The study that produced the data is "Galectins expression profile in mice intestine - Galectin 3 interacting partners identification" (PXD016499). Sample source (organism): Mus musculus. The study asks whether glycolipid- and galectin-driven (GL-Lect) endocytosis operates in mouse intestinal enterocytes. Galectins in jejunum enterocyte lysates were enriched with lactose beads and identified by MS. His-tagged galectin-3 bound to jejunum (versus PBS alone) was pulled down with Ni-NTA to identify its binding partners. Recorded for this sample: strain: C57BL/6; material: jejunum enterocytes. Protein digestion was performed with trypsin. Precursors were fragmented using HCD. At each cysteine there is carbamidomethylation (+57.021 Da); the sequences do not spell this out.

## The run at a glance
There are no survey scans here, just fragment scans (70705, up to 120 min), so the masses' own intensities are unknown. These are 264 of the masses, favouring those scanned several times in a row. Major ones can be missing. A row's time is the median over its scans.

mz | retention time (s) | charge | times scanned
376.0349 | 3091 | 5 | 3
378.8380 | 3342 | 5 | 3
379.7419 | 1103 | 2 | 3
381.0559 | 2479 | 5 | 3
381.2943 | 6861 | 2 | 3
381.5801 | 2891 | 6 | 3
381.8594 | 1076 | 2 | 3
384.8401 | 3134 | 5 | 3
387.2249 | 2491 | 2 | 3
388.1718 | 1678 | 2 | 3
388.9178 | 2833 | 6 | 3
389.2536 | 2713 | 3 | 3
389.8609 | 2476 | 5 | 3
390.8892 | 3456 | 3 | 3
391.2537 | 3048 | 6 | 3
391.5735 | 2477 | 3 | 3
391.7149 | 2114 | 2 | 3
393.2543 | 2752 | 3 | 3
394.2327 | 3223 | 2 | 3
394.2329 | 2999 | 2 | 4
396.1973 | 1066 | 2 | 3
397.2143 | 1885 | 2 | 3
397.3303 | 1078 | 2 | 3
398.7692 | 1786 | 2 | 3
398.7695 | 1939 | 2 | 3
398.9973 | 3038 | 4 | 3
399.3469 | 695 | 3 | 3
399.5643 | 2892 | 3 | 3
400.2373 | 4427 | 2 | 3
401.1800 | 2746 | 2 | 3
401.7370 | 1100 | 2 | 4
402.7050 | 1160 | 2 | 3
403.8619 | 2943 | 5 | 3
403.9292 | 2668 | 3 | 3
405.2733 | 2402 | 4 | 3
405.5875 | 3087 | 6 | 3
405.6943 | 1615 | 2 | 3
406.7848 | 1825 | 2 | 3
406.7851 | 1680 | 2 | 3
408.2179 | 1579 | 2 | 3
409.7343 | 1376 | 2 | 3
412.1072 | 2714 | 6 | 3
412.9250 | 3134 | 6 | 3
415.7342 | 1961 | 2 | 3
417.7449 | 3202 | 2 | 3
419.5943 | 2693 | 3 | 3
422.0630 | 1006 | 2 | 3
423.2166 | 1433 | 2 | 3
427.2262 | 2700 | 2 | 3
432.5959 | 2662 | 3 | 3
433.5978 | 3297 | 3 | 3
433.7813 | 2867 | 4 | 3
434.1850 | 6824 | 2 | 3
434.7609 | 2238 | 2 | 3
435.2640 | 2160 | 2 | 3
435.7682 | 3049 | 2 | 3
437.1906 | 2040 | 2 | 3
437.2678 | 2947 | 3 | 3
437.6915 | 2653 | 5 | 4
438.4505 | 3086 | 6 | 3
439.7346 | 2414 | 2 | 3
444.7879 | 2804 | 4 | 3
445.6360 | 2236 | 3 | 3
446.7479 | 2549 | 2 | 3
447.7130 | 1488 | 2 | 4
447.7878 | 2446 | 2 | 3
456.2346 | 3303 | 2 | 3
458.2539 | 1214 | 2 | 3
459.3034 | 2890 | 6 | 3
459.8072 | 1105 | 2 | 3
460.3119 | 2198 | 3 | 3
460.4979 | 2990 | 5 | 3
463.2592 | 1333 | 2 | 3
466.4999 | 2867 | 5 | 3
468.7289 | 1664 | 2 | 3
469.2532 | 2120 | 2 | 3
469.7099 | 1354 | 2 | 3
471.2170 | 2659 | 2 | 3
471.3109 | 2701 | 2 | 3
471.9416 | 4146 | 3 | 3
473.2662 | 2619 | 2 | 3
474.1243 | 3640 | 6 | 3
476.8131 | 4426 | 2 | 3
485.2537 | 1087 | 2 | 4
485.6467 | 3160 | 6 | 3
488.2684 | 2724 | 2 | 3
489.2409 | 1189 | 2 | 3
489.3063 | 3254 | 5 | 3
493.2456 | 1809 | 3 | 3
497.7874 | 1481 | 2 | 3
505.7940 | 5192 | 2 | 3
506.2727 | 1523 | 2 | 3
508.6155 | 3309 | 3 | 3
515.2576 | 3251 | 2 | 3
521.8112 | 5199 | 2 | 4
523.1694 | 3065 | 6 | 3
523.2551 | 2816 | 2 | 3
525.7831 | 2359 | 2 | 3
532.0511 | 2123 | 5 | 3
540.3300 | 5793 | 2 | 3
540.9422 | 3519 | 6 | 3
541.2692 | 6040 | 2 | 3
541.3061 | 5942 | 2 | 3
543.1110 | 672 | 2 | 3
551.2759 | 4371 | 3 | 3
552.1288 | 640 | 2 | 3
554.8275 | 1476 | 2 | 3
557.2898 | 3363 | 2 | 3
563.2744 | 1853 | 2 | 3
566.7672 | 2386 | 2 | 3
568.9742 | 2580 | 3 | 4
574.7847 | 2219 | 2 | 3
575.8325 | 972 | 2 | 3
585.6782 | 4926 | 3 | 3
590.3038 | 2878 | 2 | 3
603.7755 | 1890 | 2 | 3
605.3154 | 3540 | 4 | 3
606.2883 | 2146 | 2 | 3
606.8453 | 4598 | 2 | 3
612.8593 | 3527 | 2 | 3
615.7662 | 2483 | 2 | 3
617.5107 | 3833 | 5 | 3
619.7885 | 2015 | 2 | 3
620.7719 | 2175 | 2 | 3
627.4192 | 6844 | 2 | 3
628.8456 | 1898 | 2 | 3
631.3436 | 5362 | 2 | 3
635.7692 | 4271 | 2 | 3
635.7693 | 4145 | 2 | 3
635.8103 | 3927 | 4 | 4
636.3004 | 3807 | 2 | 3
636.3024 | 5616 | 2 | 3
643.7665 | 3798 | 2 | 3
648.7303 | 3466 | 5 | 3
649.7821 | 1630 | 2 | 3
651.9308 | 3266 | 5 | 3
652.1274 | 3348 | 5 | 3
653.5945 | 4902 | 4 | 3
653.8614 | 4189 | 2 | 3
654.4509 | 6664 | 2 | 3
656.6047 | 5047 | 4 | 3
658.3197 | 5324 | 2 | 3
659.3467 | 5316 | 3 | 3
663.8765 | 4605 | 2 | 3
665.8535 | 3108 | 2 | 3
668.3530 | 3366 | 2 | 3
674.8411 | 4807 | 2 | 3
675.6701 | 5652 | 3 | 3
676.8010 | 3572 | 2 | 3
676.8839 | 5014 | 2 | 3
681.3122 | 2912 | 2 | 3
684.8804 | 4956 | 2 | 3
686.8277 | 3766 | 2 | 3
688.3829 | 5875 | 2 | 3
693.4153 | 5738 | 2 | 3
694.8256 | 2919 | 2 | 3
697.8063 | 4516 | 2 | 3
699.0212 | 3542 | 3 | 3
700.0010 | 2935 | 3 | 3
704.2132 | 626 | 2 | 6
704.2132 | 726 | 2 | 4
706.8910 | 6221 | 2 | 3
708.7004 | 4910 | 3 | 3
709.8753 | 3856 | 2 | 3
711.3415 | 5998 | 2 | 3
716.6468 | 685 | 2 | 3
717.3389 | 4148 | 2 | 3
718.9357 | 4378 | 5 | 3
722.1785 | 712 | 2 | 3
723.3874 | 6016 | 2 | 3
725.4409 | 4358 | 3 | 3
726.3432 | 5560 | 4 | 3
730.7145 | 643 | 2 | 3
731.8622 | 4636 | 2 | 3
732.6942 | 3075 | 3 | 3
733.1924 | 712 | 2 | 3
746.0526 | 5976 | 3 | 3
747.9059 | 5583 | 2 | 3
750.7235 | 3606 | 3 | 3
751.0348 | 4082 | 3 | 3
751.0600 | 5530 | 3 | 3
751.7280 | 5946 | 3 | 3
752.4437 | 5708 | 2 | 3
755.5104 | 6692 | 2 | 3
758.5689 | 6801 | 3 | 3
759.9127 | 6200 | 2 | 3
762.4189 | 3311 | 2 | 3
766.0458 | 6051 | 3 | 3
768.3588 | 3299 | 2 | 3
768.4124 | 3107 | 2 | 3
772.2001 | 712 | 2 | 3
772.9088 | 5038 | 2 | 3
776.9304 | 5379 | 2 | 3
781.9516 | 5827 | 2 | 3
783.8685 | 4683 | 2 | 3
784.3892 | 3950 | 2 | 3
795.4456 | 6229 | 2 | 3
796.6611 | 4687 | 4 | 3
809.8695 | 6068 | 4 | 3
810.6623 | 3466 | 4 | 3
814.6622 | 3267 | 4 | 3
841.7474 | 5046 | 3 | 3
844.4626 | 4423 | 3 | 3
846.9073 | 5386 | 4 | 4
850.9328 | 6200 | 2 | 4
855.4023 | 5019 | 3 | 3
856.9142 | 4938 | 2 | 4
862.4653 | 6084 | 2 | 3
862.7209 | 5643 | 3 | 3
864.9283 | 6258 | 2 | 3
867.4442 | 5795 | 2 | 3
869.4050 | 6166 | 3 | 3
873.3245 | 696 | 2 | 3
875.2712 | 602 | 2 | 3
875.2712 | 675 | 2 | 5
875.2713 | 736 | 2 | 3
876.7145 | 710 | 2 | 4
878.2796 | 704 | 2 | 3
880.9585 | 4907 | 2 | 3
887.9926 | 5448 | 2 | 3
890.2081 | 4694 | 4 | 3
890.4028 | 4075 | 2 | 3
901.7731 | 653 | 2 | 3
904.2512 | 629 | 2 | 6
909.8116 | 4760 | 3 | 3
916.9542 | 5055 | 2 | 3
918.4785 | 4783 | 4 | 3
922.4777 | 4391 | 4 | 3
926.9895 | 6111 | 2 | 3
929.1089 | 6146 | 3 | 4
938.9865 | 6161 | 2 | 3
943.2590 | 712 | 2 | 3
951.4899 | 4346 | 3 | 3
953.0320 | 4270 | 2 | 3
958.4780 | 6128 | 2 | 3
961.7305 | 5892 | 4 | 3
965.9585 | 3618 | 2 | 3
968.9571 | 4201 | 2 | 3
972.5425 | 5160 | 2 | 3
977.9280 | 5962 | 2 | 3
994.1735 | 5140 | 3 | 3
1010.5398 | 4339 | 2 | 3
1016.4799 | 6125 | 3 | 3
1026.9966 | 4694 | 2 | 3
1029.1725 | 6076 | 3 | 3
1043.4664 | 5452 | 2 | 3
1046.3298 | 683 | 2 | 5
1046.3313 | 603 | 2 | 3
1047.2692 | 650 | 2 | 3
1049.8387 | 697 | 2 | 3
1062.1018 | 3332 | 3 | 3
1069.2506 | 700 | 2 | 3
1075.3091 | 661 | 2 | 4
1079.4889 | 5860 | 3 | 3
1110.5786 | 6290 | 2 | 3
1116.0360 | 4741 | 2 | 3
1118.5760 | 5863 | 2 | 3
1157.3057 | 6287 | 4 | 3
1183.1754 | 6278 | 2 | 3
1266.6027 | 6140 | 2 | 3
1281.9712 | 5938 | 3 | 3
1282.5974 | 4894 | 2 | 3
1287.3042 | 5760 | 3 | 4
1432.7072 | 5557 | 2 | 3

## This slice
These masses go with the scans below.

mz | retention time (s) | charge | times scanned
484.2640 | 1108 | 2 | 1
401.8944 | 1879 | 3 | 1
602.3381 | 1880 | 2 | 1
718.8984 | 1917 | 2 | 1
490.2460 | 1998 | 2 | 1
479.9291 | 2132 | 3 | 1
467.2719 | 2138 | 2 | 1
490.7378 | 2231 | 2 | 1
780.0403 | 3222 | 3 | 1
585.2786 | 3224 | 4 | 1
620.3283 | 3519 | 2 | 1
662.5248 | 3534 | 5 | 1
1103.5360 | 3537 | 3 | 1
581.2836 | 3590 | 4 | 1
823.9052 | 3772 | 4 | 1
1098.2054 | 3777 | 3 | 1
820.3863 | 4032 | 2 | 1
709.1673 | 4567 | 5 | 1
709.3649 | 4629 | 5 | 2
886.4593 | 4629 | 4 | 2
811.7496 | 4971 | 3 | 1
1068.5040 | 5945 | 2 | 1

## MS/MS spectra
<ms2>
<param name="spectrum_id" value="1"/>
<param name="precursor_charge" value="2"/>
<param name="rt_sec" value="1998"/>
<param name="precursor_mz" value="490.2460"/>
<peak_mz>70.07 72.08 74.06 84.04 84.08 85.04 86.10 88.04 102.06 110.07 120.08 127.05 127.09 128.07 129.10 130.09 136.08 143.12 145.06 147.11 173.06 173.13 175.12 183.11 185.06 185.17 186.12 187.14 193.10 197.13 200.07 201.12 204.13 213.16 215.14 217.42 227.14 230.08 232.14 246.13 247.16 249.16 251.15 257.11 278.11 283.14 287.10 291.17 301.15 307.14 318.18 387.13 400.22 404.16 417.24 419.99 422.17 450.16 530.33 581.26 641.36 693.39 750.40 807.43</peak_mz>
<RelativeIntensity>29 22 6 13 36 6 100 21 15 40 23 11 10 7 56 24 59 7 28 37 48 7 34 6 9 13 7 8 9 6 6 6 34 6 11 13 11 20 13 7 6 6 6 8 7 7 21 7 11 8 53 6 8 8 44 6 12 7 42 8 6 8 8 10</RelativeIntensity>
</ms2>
Assignment: DGGGYIVNGK (confidence 99%)
What each peak is: {"imm. V": 72.08, "imm. K-NH3": 84.08, "imm. L/I": 86.10, "a1": 88.04, "y1-H2O": 129.10, "y1-NH3": 130.09, "imm. Y": 136.08, "a2": 145.06, "y1": 147.11, "b2": 173.06, "internal-IV-CO": 185.17, "y2-H2O": 186.12, "y2": 204.13, "internal-IV": 213.16, "b3": 230.08, "internal-GGY": 278.11, "b4": 287.10, "y3-NH3": 301.15, "y3": 318.18, "y4-NH3": 400.22, "y4": 417.24, "a5": 422.17, "b5": 450.16, "y5": 530.33, "y6": 693.39, "y8": 807.43}

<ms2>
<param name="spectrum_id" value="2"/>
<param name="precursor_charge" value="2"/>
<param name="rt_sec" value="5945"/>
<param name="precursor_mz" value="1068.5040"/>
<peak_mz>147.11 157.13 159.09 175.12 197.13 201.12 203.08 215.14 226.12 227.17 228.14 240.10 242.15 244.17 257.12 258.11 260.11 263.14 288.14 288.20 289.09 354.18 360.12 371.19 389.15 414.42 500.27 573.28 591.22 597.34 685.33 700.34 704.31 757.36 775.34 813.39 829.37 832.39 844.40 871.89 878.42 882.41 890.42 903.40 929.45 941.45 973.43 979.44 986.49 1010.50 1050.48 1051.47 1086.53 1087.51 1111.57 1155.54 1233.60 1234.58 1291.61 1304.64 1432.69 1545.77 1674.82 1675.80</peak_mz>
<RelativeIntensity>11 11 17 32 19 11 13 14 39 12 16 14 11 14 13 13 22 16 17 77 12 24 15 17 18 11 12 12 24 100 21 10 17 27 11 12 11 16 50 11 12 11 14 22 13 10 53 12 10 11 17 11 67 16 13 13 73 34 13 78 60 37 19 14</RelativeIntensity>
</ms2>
Assignment: AMMQELQAFLESCPPDLR (confidence 99%)
What each peak is: {"y1": 175.12, "b2": 203.08, "internal-QE-H2O": 240.10, "internal-LQ": 242.15, "internal-QE": 258.11, "internal-MQ": 260.11, "y2": 288.20, "internal-QEL": 371.19, "internal-MQE": 389.15, "y4": 500.27, "b5": 591.22, "y5": 597.34, "b6": 704.31, "y6": 757.36, "y7": 844.40, "b8": 903.40, "y8": 973.43, "b9": 1050.48, "y9": 1086.53, "y10": 1233.60, "y11": 1304.64, "y12": 1432.69, "y13": 1545.77, "y14": 1674.82}

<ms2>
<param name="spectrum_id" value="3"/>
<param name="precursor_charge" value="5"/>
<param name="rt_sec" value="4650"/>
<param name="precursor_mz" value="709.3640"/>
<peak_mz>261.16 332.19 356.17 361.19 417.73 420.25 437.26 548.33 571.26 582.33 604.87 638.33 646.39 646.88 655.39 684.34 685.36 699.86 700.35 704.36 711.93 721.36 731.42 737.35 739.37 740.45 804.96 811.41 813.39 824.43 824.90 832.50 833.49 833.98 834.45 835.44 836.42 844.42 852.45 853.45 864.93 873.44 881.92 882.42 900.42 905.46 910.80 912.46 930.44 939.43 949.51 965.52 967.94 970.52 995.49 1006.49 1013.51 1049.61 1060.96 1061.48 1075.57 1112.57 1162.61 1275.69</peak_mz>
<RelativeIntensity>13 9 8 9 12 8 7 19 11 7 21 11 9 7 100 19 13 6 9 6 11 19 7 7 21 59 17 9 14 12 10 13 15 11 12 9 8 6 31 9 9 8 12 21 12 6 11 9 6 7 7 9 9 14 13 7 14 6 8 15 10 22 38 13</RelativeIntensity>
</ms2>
Assignment: FAHTNIESLVKEYDDN[Deamidated]GEGITIFRPLHLANK (confidence 90%)
What each peak is: {"y2": 261.16, "y3": 332.19, "b3": 356.17, "y11^3": 437.26, "y9^2": 548.33, "b5": 571.26, "y5": 582.33, "y10^2": 604.87, "y28^5": 638.33, "y11-H2O^2": 646.39, "y11-NH3^2": 646.88, "y11^2": 655.39, "b6": 684.34, "b12^2": 685.36, "y12^2": 711.93, "y13^2": 740.45, "y14^2": 804.96, "b7": 813.39, "b15^2": 881.92, "b8-H2O": 882.42, "b8": 900.42, "y24^3": 910.80, "b16-H2O^2": 930.44, "b16^2": 939.43, "b17^2": 967.94, "b9-H2O": 995.49, "b9": 1013.51, "b19^2": 1060.96, "b10": 1112.57}

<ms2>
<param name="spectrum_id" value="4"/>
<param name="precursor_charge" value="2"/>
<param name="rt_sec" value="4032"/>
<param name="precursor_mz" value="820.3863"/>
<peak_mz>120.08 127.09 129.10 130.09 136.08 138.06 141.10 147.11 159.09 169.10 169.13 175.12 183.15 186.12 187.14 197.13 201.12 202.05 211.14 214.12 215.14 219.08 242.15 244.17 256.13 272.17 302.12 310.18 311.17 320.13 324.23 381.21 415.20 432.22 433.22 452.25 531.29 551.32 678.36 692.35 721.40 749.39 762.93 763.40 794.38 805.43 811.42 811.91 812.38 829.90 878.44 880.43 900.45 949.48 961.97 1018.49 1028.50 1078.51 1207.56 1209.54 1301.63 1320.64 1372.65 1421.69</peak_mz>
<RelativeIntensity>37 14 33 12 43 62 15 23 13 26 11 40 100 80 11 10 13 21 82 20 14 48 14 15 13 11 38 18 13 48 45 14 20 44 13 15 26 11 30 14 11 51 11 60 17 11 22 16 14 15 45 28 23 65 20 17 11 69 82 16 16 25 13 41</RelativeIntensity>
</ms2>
Assignment: AM[Oxidation]TLEEAEAFVGAER (confidence 99%)
What each peak is: {"imm. F": 120.08, "y1": 175.12, "b2": 219.08, "b3-CH4SO": 256.13, "b3-H2O": 302.12, "b3": 320.13, "b4-H2O": 415.20, "y4": 432.22, "b4": 433.22, "y5": 531.29, "y6": 678.36, "y7": 749.39, "y8": 878.44, "y9": 949.48, "y10": 1078.51, "y11": 1207.56, "y12": 1320.64, "y13": 1421.69}
Further peaks fit a co-eluting peptide: NVPILYTASQACLQHPDVAAYK/3 at m/z 820.42, with y1 147.11, b2 214.12, y2 310.18, b3 311.17, y3 381.21, y4 452.25, y5 551.32, y7 763.40, y8 900.45, y11 1301.63

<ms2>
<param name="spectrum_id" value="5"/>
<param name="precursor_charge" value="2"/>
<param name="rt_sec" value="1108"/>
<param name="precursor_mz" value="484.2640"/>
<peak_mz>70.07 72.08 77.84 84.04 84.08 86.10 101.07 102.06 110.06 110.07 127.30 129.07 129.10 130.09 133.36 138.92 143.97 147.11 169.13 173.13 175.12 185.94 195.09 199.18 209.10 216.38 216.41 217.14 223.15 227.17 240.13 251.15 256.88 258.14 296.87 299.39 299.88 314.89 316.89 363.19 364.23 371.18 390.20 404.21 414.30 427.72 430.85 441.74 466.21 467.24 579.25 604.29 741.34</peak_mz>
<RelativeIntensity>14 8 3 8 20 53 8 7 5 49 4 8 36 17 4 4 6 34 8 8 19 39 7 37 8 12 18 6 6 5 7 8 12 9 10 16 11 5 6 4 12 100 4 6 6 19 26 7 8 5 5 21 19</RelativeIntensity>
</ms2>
Assignment: ILHAEQEK (confidence 95%)
What each peak is: {"imm. E-H2O": 84.04, "imm. K-NH3": 84.08, "imm. L/I": 86.10, "imm. Q": 101.07, "imm. E": 102.06, "imm. H": 110.07, "y1-H2O": 129.10, "y1-NH3": 130.09, "y1": 147.11, "a2": 199.18, "internal-HA": 209.10, "internal-LH-CO": 223.15, "b2": 227.17, "internal-LH": 251.15, "y2-H2O": 258.14, "b3": 364.23, "y6^2": 371.18, "y3": 404.21, "y7^2": 427.72, "internal-HAEQ": 466.21, "y5": 604.29, "y6": 741.34}

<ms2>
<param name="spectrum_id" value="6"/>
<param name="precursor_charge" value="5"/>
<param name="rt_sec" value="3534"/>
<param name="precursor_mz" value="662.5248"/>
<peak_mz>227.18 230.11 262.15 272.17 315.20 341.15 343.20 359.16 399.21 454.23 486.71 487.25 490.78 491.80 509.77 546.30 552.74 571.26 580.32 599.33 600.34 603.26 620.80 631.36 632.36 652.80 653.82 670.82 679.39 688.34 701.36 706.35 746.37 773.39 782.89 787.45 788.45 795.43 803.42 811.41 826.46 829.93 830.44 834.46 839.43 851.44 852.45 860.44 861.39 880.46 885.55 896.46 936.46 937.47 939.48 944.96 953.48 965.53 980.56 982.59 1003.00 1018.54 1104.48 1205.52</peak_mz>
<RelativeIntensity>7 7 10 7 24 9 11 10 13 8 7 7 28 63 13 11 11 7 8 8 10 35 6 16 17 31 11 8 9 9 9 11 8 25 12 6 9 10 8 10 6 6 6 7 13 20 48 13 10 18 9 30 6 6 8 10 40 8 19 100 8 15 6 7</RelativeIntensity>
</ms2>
Assignment: GEGELVRPLSPHEYINNVVTDQDM[Oxidation]SLHSR (confidence 90%)
What each peak is: {"y2": 262.15, "y3": 399.21, "y8-NH3^2": 486.71, "y9^2": 552.74, "y10-CH4SO^2": 571.26, "y5": 599.33, "y10^2": 603.26, "y11-CH4SO^2": 620.80, "y11^2": 652.80, "b13^2": 701.36, "y6": 746.37, "b14^2": 782.89, "b15^2": 839.43, "y7": 861.39, "b16^2": 896.46, "b17-NH3^2": 944.96, "b17^2": 953.48, "b18^2": 1003.00, "y9": 1104.48, "y10": 1205.52}

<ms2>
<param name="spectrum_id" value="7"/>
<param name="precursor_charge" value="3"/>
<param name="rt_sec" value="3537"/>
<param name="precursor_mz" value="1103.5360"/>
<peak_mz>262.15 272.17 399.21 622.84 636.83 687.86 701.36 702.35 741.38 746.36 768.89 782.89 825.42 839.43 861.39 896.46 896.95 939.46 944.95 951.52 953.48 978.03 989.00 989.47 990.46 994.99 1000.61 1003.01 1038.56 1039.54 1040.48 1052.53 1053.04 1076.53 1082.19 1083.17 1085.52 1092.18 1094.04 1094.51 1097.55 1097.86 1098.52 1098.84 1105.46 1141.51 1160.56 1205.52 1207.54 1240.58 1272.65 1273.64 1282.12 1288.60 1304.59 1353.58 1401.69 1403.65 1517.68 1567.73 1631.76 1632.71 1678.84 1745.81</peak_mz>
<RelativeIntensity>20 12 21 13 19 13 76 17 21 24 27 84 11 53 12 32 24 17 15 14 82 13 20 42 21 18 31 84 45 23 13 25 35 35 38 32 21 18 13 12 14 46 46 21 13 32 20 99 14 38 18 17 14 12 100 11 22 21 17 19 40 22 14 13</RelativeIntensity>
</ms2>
The same neutral mass as scan 6, at another charge and at about the same time. Shared peaks include scan 6's b16^2, b17^2, b18^2, y2, y3, y6, y7 and y10.
Assignment: GEGELVRPLSPHEYINNVVTDQDM[Oxidation]SLHSR (confidence 99%)
What each peak is: {"y2": 262.15, "y3": 399.21, "b12^2": 636.83, "b13^2": 701.36, "b7": 741.38, "y6": 746.36, "b14^2": 782.89, "b15^2": 839.43, "y7": 861.39, "b16^2": 896.46, "b17-NH3^2": 944.95, "b9": 951.52, "b17^2": 953.48, "b18^2": 1003.01, "b10": 1038.56, "b19^2": 1052.53, "p-CH4SO^3": 1082.19, "p-H2O^3": 1097.55, "p-NH3^3": 1097.86, "y10-CH4SO": 1141.51, "b21^2": 1160.56, "y10": 1205.52, "y11-CH4SO": 1240.58, "b12": 1272.65, "b23^2": 1282.12, "y11": 1304.59, "b13": 1401.69, "y12": 1403.65, "y13": 1517.68, "b28^2": 1567.73, "y14": 1631.76}

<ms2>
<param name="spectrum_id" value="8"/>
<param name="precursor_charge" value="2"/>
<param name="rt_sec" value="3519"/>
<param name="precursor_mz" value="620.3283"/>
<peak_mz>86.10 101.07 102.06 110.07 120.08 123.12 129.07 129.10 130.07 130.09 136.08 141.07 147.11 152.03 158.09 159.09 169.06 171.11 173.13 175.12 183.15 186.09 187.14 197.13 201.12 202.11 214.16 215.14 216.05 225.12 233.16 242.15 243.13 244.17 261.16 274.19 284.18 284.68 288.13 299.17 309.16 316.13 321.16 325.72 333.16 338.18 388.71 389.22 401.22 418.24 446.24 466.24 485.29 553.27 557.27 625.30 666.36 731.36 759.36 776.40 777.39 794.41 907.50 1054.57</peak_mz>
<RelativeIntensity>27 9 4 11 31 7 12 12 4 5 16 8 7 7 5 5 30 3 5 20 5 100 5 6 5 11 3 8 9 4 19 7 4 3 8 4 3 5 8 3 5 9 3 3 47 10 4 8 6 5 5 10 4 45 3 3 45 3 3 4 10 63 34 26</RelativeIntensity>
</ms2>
Assignment: GQFLQLSQYR (confidence 99%)
What each peak is: {"imm. L/I": 86.10, "imm. Q": 101.07, "imm. F": 120.08, "imm. Y": 136.08, "a2": 158.09, "b2-NH3": 169.06, "internal-LS-CO": 173.13, "y1": 175.12, "b2": 186.09, "internal-LS": 201.12, "internal-LQ-CO": 214.16, "internal-FL-CO": 233.16, "internal-LQ": 242.15, "internal-FL": 261.16, "b3-NH3": 316.13, "y2-NH3": 321.16, "b3": 333.16, "y2": 338.18, "y6-H2O^2": 388.71, "internal-QFL": 389.22, "a4": 418.24, "b4": 446.24, "y3": 466.24, "y4": 553.27, "b5-NH3": 557.27, "y5": 666.36, "y6-NH3": 777.39, "y6": 794.41, "y7": 907.50, "y8": 1054.57}

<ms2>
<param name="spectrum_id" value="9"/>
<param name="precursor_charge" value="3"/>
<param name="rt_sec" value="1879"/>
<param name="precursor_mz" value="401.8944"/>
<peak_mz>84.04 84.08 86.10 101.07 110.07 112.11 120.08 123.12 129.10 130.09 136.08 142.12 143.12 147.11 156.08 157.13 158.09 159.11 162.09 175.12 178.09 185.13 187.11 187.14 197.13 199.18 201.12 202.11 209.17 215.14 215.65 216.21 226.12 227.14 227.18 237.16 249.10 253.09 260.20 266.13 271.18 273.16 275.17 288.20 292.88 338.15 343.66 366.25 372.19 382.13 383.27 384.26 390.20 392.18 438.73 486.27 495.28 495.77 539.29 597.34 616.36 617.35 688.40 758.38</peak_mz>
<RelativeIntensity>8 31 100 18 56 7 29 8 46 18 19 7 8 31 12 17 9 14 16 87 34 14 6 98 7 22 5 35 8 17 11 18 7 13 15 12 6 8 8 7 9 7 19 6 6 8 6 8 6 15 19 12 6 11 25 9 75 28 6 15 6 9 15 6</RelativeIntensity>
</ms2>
Assignment: TILTTEDRVR (confidence 99%)
What each peak is: {"imm. E-H2O": 84.04, "imm. L/I": 86.10, "y1-NH3": 158.09, "y1": 175.12, "a2": 187.14, "b2-H2O": 197.13, "b2": 215.14, "y3^2": 215.65, "y4^2": 273.16, "y7^2": 438.73, "y8-H2O^2": 486.27, "y6-NH3": 758.38}

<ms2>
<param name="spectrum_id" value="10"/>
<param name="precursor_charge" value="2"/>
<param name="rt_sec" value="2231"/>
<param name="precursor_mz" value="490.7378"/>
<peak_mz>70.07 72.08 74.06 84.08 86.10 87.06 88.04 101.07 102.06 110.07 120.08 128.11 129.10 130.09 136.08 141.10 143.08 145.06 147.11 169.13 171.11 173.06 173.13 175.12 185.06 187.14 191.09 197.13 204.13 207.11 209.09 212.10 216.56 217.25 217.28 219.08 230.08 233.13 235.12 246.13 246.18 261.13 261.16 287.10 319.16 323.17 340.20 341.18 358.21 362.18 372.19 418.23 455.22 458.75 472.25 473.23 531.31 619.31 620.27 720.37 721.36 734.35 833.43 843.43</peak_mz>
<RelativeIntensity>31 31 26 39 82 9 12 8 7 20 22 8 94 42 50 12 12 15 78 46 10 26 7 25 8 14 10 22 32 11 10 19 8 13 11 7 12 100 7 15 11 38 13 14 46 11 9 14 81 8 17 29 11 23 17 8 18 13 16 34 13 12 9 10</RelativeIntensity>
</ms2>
Against scan 1, this peptide measures about 0.98 Da heavier. Recurring here: that scan's b2, b3, b4, y1 and y2. Shifted by that mass: that scan's y3 to 319.16, y4 to 418.23, y5 to 531.31.
Assignment: DGGGYIVN[Deamidated]GK (confidence 99%)
What each peak is: {"imm. V": 72.08, "imm. K-NH3": 84.08, "imm. L/I": 86.10, "a1": 88.04, "y1-H2O": 129.10, "y1-NH3": 130.09, "imm. Y": 136.08, "a2": 145.06, "y1": 147.11, "b2": 173.06, "y2": 204.13, "b3": 230.08, "b4": 287.10, "y3": 319.16, "y4": 418.23, "y5": 531.31}

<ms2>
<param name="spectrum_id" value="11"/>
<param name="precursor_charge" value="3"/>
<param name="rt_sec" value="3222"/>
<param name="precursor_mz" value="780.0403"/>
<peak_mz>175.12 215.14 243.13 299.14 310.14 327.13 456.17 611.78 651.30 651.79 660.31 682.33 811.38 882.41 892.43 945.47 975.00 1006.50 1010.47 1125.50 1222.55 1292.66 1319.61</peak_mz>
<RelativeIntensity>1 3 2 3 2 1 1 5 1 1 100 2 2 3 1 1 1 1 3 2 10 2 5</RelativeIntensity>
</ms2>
Assignment: YYEVSM[Oxidation]EKPHLTYLTEYR (confidence 90%)
What each peak is: {"y1": 175.12, "a2": 299.14, "b2": 327.13, "b3": 456.17, "y14^2": 892.43, "y7": 945.47, "y16^2": 1006.50, "y10": 1292.66}

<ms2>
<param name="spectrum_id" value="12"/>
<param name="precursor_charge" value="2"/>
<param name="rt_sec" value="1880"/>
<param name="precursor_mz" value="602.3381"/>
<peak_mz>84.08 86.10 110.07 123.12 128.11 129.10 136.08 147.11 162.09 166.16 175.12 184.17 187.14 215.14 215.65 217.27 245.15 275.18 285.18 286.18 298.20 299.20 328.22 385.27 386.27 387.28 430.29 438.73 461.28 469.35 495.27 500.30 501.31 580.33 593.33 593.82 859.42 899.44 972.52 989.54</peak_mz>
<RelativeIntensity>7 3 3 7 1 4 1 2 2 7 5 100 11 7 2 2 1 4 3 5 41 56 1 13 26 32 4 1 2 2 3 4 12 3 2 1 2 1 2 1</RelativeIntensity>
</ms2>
Same neutral mass as scan 9, at another charge and at about the same time. Recurring here: that scan's b2, y1 and y7^2.
Assignment: TILTTEDRVR (confidence 90%)
What each peak is: {"imm. L/I": 86.10, "y1": 175.12, "a2": 187.14, "b2": 215.14, "b3": 328.22, "y3": 430.29, "y7^2": 438.73, "y8^2": 495.27, "p-H2O^2": 593.33, "p-NH3^2": 593.82, "y7-NH3": 859.42, "y8-NH3": 972.52, "y8": 989.54}

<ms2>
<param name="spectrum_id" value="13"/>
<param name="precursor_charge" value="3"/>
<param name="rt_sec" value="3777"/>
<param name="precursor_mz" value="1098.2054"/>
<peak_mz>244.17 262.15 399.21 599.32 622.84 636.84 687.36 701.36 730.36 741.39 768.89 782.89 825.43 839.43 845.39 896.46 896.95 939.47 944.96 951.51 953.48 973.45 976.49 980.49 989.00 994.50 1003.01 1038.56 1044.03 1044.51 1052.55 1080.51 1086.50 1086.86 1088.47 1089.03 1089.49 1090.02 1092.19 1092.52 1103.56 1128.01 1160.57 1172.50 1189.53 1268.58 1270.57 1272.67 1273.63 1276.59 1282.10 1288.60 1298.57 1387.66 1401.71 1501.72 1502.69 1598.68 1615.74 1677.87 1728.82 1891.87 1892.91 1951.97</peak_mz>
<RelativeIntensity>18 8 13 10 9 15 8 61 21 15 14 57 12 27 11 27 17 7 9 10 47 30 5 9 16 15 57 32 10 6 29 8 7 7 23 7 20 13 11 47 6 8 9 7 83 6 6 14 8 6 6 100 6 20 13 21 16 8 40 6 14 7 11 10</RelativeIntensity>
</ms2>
Compared with scan 7, the neutral mass is about 15.99 Da lighter. Recurring here: scan 7's b16^2, b17^2, b18^2, b19^2, b21^2, b23^2, y2 and y3. Moved by the same mass: scan 7's y6 to 730.36, y7 to 845.39, y10 to 1189.53, y11 to 1288.60, y12 to 1387.66.
Assignment: GEGELVRPLSPHEYINNVVTDQDMSLHSR (confidence 99%)
What each peak is: {"y2": 262.15, "y3": 399.21, "y5": 599.32, "b12^2": 636.84, "b13^2": 701.36, "y6": 730.36, "b7": 741.39, "b14^2": 782.89, "b15^2": 839.43, "y7": 845.39, "b16^2": 896.46, "b17-NH3^2": 944.96, "b9": 951.51, "b17^2": 953.48, "y8": 973.45, "b18-NH3^2": 994.50, "b18^2": 1003.01, "b10": 1038.56, "b19-NH3^2": 1044.03, "b19^2": 1052.55, "y9": 1088.47, "p-H2O^3": 1092.19, "p-NH3^3": 1092.52, "y19^2": 1128.01, "b21^2": 1160.57, "y10-NH3": 1172.50, "y10": 1189.53, "y11-H2O": 1270.57, "b12": 1272.67, "y22^2": 1276.59, "b23^2": 1282.10, "y11": 1288.60, "y12": 1387.66, "b13": 1401.71, "y13": 1501.72, "y14": 1615.74, "b15": 1677.87, "y15": 1728.82, "y16": 1891.87}

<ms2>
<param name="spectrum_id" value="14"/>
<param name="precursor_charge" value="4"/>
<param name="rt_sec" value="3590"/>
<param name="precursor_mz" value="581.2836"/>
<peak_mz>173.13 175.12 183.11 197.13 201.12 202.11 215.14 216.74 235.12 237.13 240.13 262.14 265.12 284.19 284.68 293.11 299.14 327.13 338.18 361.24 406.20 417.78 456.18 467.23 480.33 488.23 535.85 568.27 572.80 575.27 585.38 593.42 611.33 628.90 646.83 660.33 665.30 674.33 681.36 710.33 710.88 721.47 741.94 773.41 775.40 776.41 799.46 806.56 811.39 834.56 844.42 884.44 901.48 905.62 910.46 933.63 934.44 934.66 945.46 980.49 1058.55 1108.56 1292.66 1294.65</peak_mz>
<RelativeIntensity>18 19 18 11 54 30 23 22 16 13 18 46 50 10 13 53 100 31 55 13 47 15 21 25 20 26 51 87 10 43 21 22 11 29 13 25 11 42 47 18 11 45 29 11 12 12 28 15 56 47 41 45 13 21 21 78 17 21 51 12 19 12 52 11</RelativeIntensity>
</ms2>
Relative to scan 11, this peptide measures about 15.99 Da lighter. The peaks in common include scan 11's b2, b3, y1, y7 and y10. Shifted by that mass, divided by the ion's charge: scan 11's y14^2 to 884.44.
Assignment: YYEVSMEKPHLTYLTEYR (confidence 99%)
What each peak is: {"y1": 175.12, "a2": 299.14, "b2": 327.13, "y2": 338.18, "b3": 456.18, "y3": 467.23, "y4": 568.27, "y10^2": 646.83, "y5": 681.36, "y11^2": 710.88, "y12^2": 775.40, "y6": 844.42, "y14^2": 884.44, "y7": 945.46, "y8": 1058.55, "y10": 1292.66}
Further peaks fit a co-eluting peptide: RPLILQLVHVSPEDK/3 at m/z 582.01, with y2 262.14, b4 480.33, y4 488.23, y5 575.27, b5 593.42, y6 674.33, b6 721.47, y7 811.39, b7 834.56, y8 910.46, b8 933.63

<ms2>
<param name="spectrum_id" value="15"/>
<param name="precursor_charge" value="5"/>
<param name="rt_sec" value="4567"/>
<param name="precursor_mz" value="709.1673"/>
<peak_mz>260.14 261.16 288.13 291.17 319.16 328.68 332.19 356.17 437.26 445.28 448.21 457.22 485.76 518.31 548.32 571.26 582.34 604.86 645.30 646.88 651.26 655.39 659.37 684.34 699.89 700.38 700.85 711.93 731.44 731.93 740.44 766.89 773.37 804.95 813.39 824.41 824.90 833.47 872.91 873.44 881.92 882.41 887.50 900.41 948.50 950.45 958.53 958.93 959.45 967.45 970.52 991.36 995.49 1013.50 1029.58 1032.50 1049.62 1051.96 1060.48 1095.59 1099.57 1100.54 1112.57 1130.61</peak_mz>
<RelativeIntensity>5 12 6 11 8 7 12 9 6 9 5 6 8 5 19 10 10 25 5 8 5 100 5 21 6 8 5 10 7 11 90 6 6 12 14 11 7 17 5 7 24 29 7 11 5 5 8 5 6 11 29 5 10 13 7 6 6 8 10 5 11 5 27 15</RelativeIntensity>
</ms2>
Against scan 3, the neutral mass is about 0.98 Da lighter. Shared peaks include scan 3's y5, y9^2, y10^2, y11^2, y11^3, y12^2, y13^2 and y14^2. Moved by the same mass, divided by the ion's charge: that scan's b17^2 to 967.45, b19^2 to 1060.48.
Assignment: FAHTNIESLVKEYDDNGEGITIFRPLHLANK (confidence 99%)
What each peak is: {"y2": 261.16, "y3": 332.19, "b3": 356.17, "y11^3": 437.26, "y4": 445.28, "b4": 457.22, "internal-TIFR": 518.31, "y9^2": 548.32, "b5": 571.26, "y5": 582.34, "y10^2": 604.86, "b17^3": 645.30, "y11-NH3^2": 646.88, "y11^2": 655.39, "b6": 684.34, "y12^2": 711.93, "y13-H2O^2": 731.44, "y13-NH3^2": 731.93, "y13^2": 740.44, "b13^2": 766.89, "y14^2": 804.95, "b7": 813.39, "b14^2": 824.41, "y15^2": 833.47, "b15-H2O^2": 872.91, "b15^2": 881.92, "b8-H2O": 882.41, "b8": 900.41, "b17-NH3^2": 958.93, "b17^2": 967.45, "b9-H2O": 995.49, "b9": 1013.50, "b19-NH3^2": 1051.96, "b19^2": 1060.48, "b10": 1112.57}

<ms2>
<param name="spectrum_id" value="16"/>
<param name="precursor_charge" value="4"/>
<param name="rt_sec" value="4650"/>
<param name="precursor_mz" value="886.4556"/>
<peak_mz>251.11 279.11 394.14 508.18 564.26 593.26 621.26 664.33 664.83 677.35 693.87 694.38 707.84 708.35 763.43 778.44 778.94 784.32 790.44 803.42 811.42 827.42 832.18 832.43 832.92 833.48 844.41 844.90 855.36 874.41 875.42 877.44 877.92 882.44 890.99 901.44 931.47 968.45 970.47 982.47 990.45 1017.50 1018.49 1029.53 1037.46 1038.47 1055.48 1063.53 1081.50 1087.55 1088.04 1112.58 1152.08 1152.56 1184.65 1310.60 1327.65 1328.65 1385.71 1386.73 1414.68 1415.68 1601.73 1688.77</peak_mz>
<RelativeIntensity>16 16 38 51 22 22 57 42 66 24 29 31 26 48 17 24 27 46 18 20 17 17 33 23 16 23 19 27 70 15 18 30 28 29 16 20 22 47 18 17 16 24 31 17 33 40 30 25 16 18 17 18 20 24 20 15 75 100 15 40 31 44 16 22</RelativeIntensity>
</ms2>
Assignment: FAHTNIESLVKEYDDN[Deamidated]GEGITIFRPLHLANK (confidence 55%)
What each peak is: {"y15^2": 833.48, "y16^2": 890.99, "y27^3": 1029.53, "y19^2": 1087.55, "b10": 1112.58, "y20^2": 1152.08, "b25-H2O^2": 1415.68}

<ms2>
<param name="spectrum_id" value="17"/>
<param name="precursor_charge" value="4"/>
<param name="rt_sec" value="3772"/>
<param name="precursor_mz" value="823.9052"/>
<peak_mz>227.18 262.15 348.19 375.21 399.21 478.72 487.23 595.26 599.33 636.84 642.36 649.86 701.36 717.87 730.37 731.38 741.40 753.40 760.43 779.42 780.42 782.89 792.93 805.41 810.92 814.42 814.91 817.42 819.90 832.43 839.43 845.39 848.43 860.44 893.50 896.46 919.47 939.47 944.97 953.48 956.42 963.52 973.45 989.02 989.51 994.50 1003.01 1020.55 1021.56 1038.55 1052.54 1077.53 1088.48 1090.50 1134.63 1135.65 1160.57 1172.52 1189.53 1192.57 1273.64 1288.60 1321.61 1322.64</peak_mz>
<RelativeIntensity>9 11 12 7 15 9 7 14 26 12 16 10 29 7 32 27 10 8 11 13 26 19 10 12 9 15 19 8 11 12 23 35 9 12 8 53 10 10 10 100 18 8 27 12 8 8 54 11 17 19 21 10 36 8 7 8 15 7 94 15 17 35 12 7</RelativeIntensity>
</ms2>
Same neutral mass as scan 13, in a different charge state and at about the same time. The peaks in common include scan 13's y3, y5, y6, y7, y8, y9, y10 and y11.
Assignment: GEGELVRPLSPHEYINNVVTDQDMSLHSR (confidence 99%)
What each peak is: {"y2": 262.15, "y3": 399.21, "y8-NH3^2": 478.72, "y8^2": 487.23, "y5": 599.33, "b12^2": 636.84, "b13^2": 701.36, "y6": 730.37, "b14^2": 782.89, "b15^2": 839.43, "y7": 845.39, "b16^2": 896.46, "b17-NH3^2": 944.97, "b17^2": 953.48, "y8-NH3": 956.42, "y8": 973.45, "b18-NH3^2": 994.50, "b18^2": 1003.01, "b10-H2O": 1020.55, "b10": 1038.55, "b19^2": 1052.54, "y9": 1088.48, "y10": 1189.53, "y11": 1288.60}

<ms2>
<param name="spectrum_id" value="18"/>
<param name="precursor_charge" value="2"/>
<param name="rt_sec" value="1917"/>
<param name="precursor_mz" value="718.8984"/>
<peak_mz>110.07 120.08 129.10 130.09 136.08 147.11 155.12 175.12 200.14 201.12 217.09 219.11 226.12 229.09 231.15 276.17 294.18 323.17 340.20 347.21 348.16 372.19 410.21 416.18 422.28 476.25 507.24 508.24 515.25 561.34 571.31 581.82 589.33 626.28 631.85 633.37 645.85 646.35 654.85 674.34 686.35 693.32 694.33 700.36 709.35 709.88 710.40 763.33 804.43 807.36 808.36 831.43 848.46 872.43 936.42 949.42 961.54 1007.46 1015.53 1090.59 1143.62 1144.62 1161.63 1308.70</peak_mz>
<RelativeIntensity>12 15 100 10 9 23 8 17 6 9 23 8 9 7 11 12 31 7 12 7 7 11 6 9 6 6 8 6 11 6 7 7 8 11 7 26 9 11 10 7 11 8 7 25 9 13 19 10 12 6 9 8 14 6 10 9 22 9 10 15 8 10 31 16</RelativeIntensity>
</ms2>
Assignment: KFAELQSPNKFK (confidence 99%)
What each peak is: {"imm. F": 120.08, "y1-H2O": 129.10, "y1-NH3": 130.09, "y1": 147.11, "internal-FA": 219.11, "b2": 276.17, "y2": 294.18, "internal-PNK": 340.20, "b3": 347.21, "y3": 422.28, "b4": 476.25, "a5": 561.34, "b5": 589.33, "y5": 633.37, "b11^2": 645.85, "y11-NH3^2": 646.35, "y11^2": 654.85, "b6-NH3": 700.36, "p-H2O^2": 709.88, "p-NH3^2": 710.40, "b7": 804.43, "y7-NH3": 831.43, "y7": 848.46, "y8": 961.54, "b9": 1015.53, "y9": 1090.59, "b10": 1143.62, "y10-NH3": 1144.62, "y10": 1161.63, "y11": 1308.70}

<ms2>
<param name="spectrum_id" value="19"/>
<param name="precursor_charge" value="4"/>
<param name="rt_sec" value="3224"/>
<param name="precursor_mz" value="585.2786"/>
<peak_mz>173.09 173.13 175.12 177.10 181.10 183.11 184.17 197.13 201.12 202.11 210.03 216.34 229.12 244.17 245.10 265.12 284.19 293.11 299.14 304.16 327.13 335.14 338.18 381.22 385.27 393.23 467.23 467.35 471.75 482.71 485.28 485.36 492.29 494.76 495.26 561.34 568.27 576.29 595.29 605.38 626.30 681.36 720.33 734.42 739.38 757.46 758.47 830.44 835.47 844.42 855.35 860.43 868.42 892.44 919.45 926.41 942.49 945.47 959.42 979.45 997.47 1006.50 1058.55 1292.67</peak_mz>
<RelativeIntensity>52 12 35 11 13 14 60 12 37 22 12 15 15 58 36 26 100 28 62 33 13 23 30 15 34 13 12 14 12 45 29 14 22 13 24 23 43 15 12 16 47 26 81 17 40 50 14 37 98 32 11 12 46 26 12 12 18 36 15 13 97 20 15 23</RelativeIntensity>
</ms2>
Same neutral mass as scan 11, at another charge and at about the same time. The peaks in common include scan 11's b2, y1, y7, y10, y14^2 and y16^2.
Assignment: YYEVSM[Oxidation]EKPHLTYLTEYR (confidence 90%)
What each peak is: {"y1": 175.12, "a2": 299.14, "b2": 327.13, "y2": 338.18, "y3": 467.23, "y4": 568.27, "y14^3": 595.29, "y5": 681.36, "y6": 844.42, "y14^2": 892.44, "y7": 945.47, "y16^2": 1006.50, "y8": 1058.55, "y10": 1292.67}

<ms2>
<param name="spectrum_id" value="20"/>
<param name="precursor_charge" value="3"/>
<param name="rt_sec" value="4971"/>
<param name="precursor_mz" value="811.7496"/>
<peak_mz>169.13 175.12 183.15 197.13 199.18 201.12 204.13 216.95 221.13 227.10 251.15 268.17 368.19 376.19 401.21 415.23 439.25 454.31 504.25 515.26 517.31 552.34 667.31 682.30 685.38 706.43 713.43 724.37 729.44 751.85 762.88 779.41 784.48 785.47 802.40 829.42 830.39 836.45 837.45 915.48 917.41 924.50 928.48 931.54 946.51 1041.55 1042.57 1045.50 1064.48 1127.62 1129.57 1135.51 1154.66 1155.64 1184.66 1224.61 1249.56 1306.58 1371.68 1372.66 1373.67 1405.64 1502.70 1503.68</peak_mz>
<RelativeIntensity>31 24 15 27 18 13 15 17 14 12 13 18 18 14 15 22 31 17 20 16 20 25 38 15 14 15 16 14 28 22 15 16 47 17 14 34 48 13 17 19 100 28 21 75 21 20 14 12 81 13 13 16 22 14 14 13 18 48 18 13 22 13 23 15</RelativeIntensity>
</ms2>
Assignment: KQFLPVAFPVGNAFSYYQSNR (confidence 99%)
What each peak is: {"internal-PV-CO": 169.13, "y1": 175.12, "internal-PV": 197.13, "internal-PVA": 268.17, "internal-PVGN": 368.19, "y3": 376.19, "internal-FPVG": 401.21, "internal-PVAF": 415.23, "y4": 504.25, "b4": 517.31, "y5": 667.31, "b13^2": 685.38, "b6": 713.43, "y13^2": 751.85, "b7": 784.48, "y6": 830.39, "y7": 917.41, "b8": 931.54, "y8": 1064.48, "y9": 1135.51, "y10": 1249.56, "y11": 1306.58, "y12": 1405.64, "y13": 1502.70}

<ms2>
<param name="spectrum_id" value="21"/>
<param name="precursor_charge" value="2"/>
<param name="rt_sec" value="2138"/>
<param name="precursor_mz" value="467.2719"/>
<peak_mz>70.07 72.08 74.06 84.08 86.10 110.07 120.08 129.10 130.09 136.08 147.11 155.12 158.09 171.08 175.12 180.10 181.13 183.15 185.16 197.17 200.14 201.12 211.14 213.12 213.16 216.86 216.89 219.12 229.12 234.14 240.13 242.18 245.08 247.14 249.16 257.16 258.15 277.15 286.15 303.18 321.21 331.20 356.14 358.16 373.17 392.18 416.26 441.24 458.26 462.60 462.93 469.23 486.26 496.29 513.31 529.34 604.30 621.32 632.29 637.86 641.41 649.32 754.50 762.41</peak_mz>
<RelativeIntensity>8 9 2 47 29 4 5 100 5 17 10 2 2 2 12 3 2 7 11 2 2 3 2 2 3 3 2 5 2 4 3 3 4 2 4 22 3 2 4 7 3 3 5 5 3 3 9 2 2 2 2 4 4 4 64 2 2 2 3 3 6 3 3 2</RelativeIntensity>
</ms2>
Assignment: no reliable match

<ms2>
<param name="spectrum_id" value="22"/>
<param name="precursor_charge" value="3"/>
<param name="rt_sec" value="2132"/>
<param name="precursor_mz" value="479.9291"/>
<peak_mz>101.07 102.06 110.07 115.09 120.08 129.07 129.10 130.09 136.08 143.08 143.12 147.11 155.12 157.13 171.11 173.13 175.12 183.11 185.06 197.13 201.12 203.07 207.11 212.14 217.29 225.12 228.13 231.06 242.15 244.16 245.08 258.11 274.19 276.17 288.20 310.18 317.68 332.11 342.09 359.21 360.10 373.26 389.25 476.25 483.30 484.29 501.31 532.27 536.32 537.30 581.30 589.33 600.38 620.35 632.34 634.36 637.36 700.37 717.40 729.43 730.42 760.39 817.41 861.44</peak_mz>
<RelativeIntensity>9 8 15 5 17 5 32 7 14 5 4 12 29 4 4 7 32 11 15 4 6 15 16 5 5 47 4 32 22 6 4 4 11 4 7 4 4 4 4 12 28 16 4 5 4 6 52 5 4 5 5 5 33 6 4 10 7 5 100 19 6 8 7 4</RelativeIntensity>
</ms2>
Compared with scan 18, the neutral mass is about 0.98 Da heavier. Shared peaks include that scan's b2, b4, b5 and y1. Shifted by that mass: that scan's y5 to 634.36.
Assignment: KFAELQSPN[Deamidated]KFK (confidence 75%)
What each peak is: {"imm. Q": 101.07, "imm. E": 102.06, "imm. F": 120.08, "y1-H2O": 129.10, "y1-NH3": 130.09, "y1": 147.11, "b2": 276.17, "y5^2": 317.68, "b6^2": 359.21, "b4": 476.25, "y4": 537.30, "b5": 589.33, "y5": 634.36, "b6-NH3": 700.37, "b6": 717.40}

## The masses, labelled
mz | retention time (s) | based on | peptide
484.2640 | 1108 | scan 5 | ILHAEQEK
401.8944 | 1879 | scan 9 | TILTTEDRVR
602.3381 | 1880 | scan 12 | TILTTEDRVR
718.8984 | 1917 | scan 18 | KFAELQSPNKFK
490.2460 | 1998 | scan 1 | DGGGYIVNGK
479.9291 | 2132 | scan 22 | KFAELQSPN[Deamidated]KFK (uncertain)
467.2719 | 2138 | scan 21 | unlabelled
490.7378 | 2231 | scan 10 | DGGGYIVN[Deamidated]GK
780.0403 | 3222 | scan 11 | YYEVSM[Oxidation]EKPHLTYLTEYR
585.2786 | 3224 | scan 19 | YYEVSM[Oxidation]EKPHLTYLTEYR
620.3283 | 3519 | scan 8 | GQFLQLSQYR
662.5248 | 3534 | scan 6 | GEGELVRPLSPHEYINNVVTDQDM[Oxidation]SLHSR
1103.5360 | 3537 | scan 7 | GEGELVRPLSPHEYINNVVTDQDM[Oxidation]SLHSR
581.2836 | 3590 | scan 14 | YYEVSMEKPHLTYLTEYR
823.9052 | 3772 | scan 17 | GEGELVRPLSPHEYINNVVTDQDMSLHSR
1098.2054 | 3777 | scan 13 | GEGELVRPLSPHEYINNVVTDQDMSLHSR
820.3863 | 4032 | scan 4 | AM[Oxidation]TLEEAEAFVGAER
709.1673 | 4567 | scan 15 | FAHTNIESLVKEYDDNGEGITIFRPLHLANK
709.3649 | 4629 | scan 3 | FAHTNIESLVKEYDDN[Deamidated]GEGITIFRPLHLANK
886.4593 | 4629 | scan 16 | FAHTNIESLVKEYDDN[Deamidated]GEGITIFRPLHLANK (uncertain)
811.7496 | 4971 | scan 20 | KQFLPVAFPVGNAFSYYQSNR
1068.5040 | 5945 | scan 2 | AMMQELQAFLESCPPDLR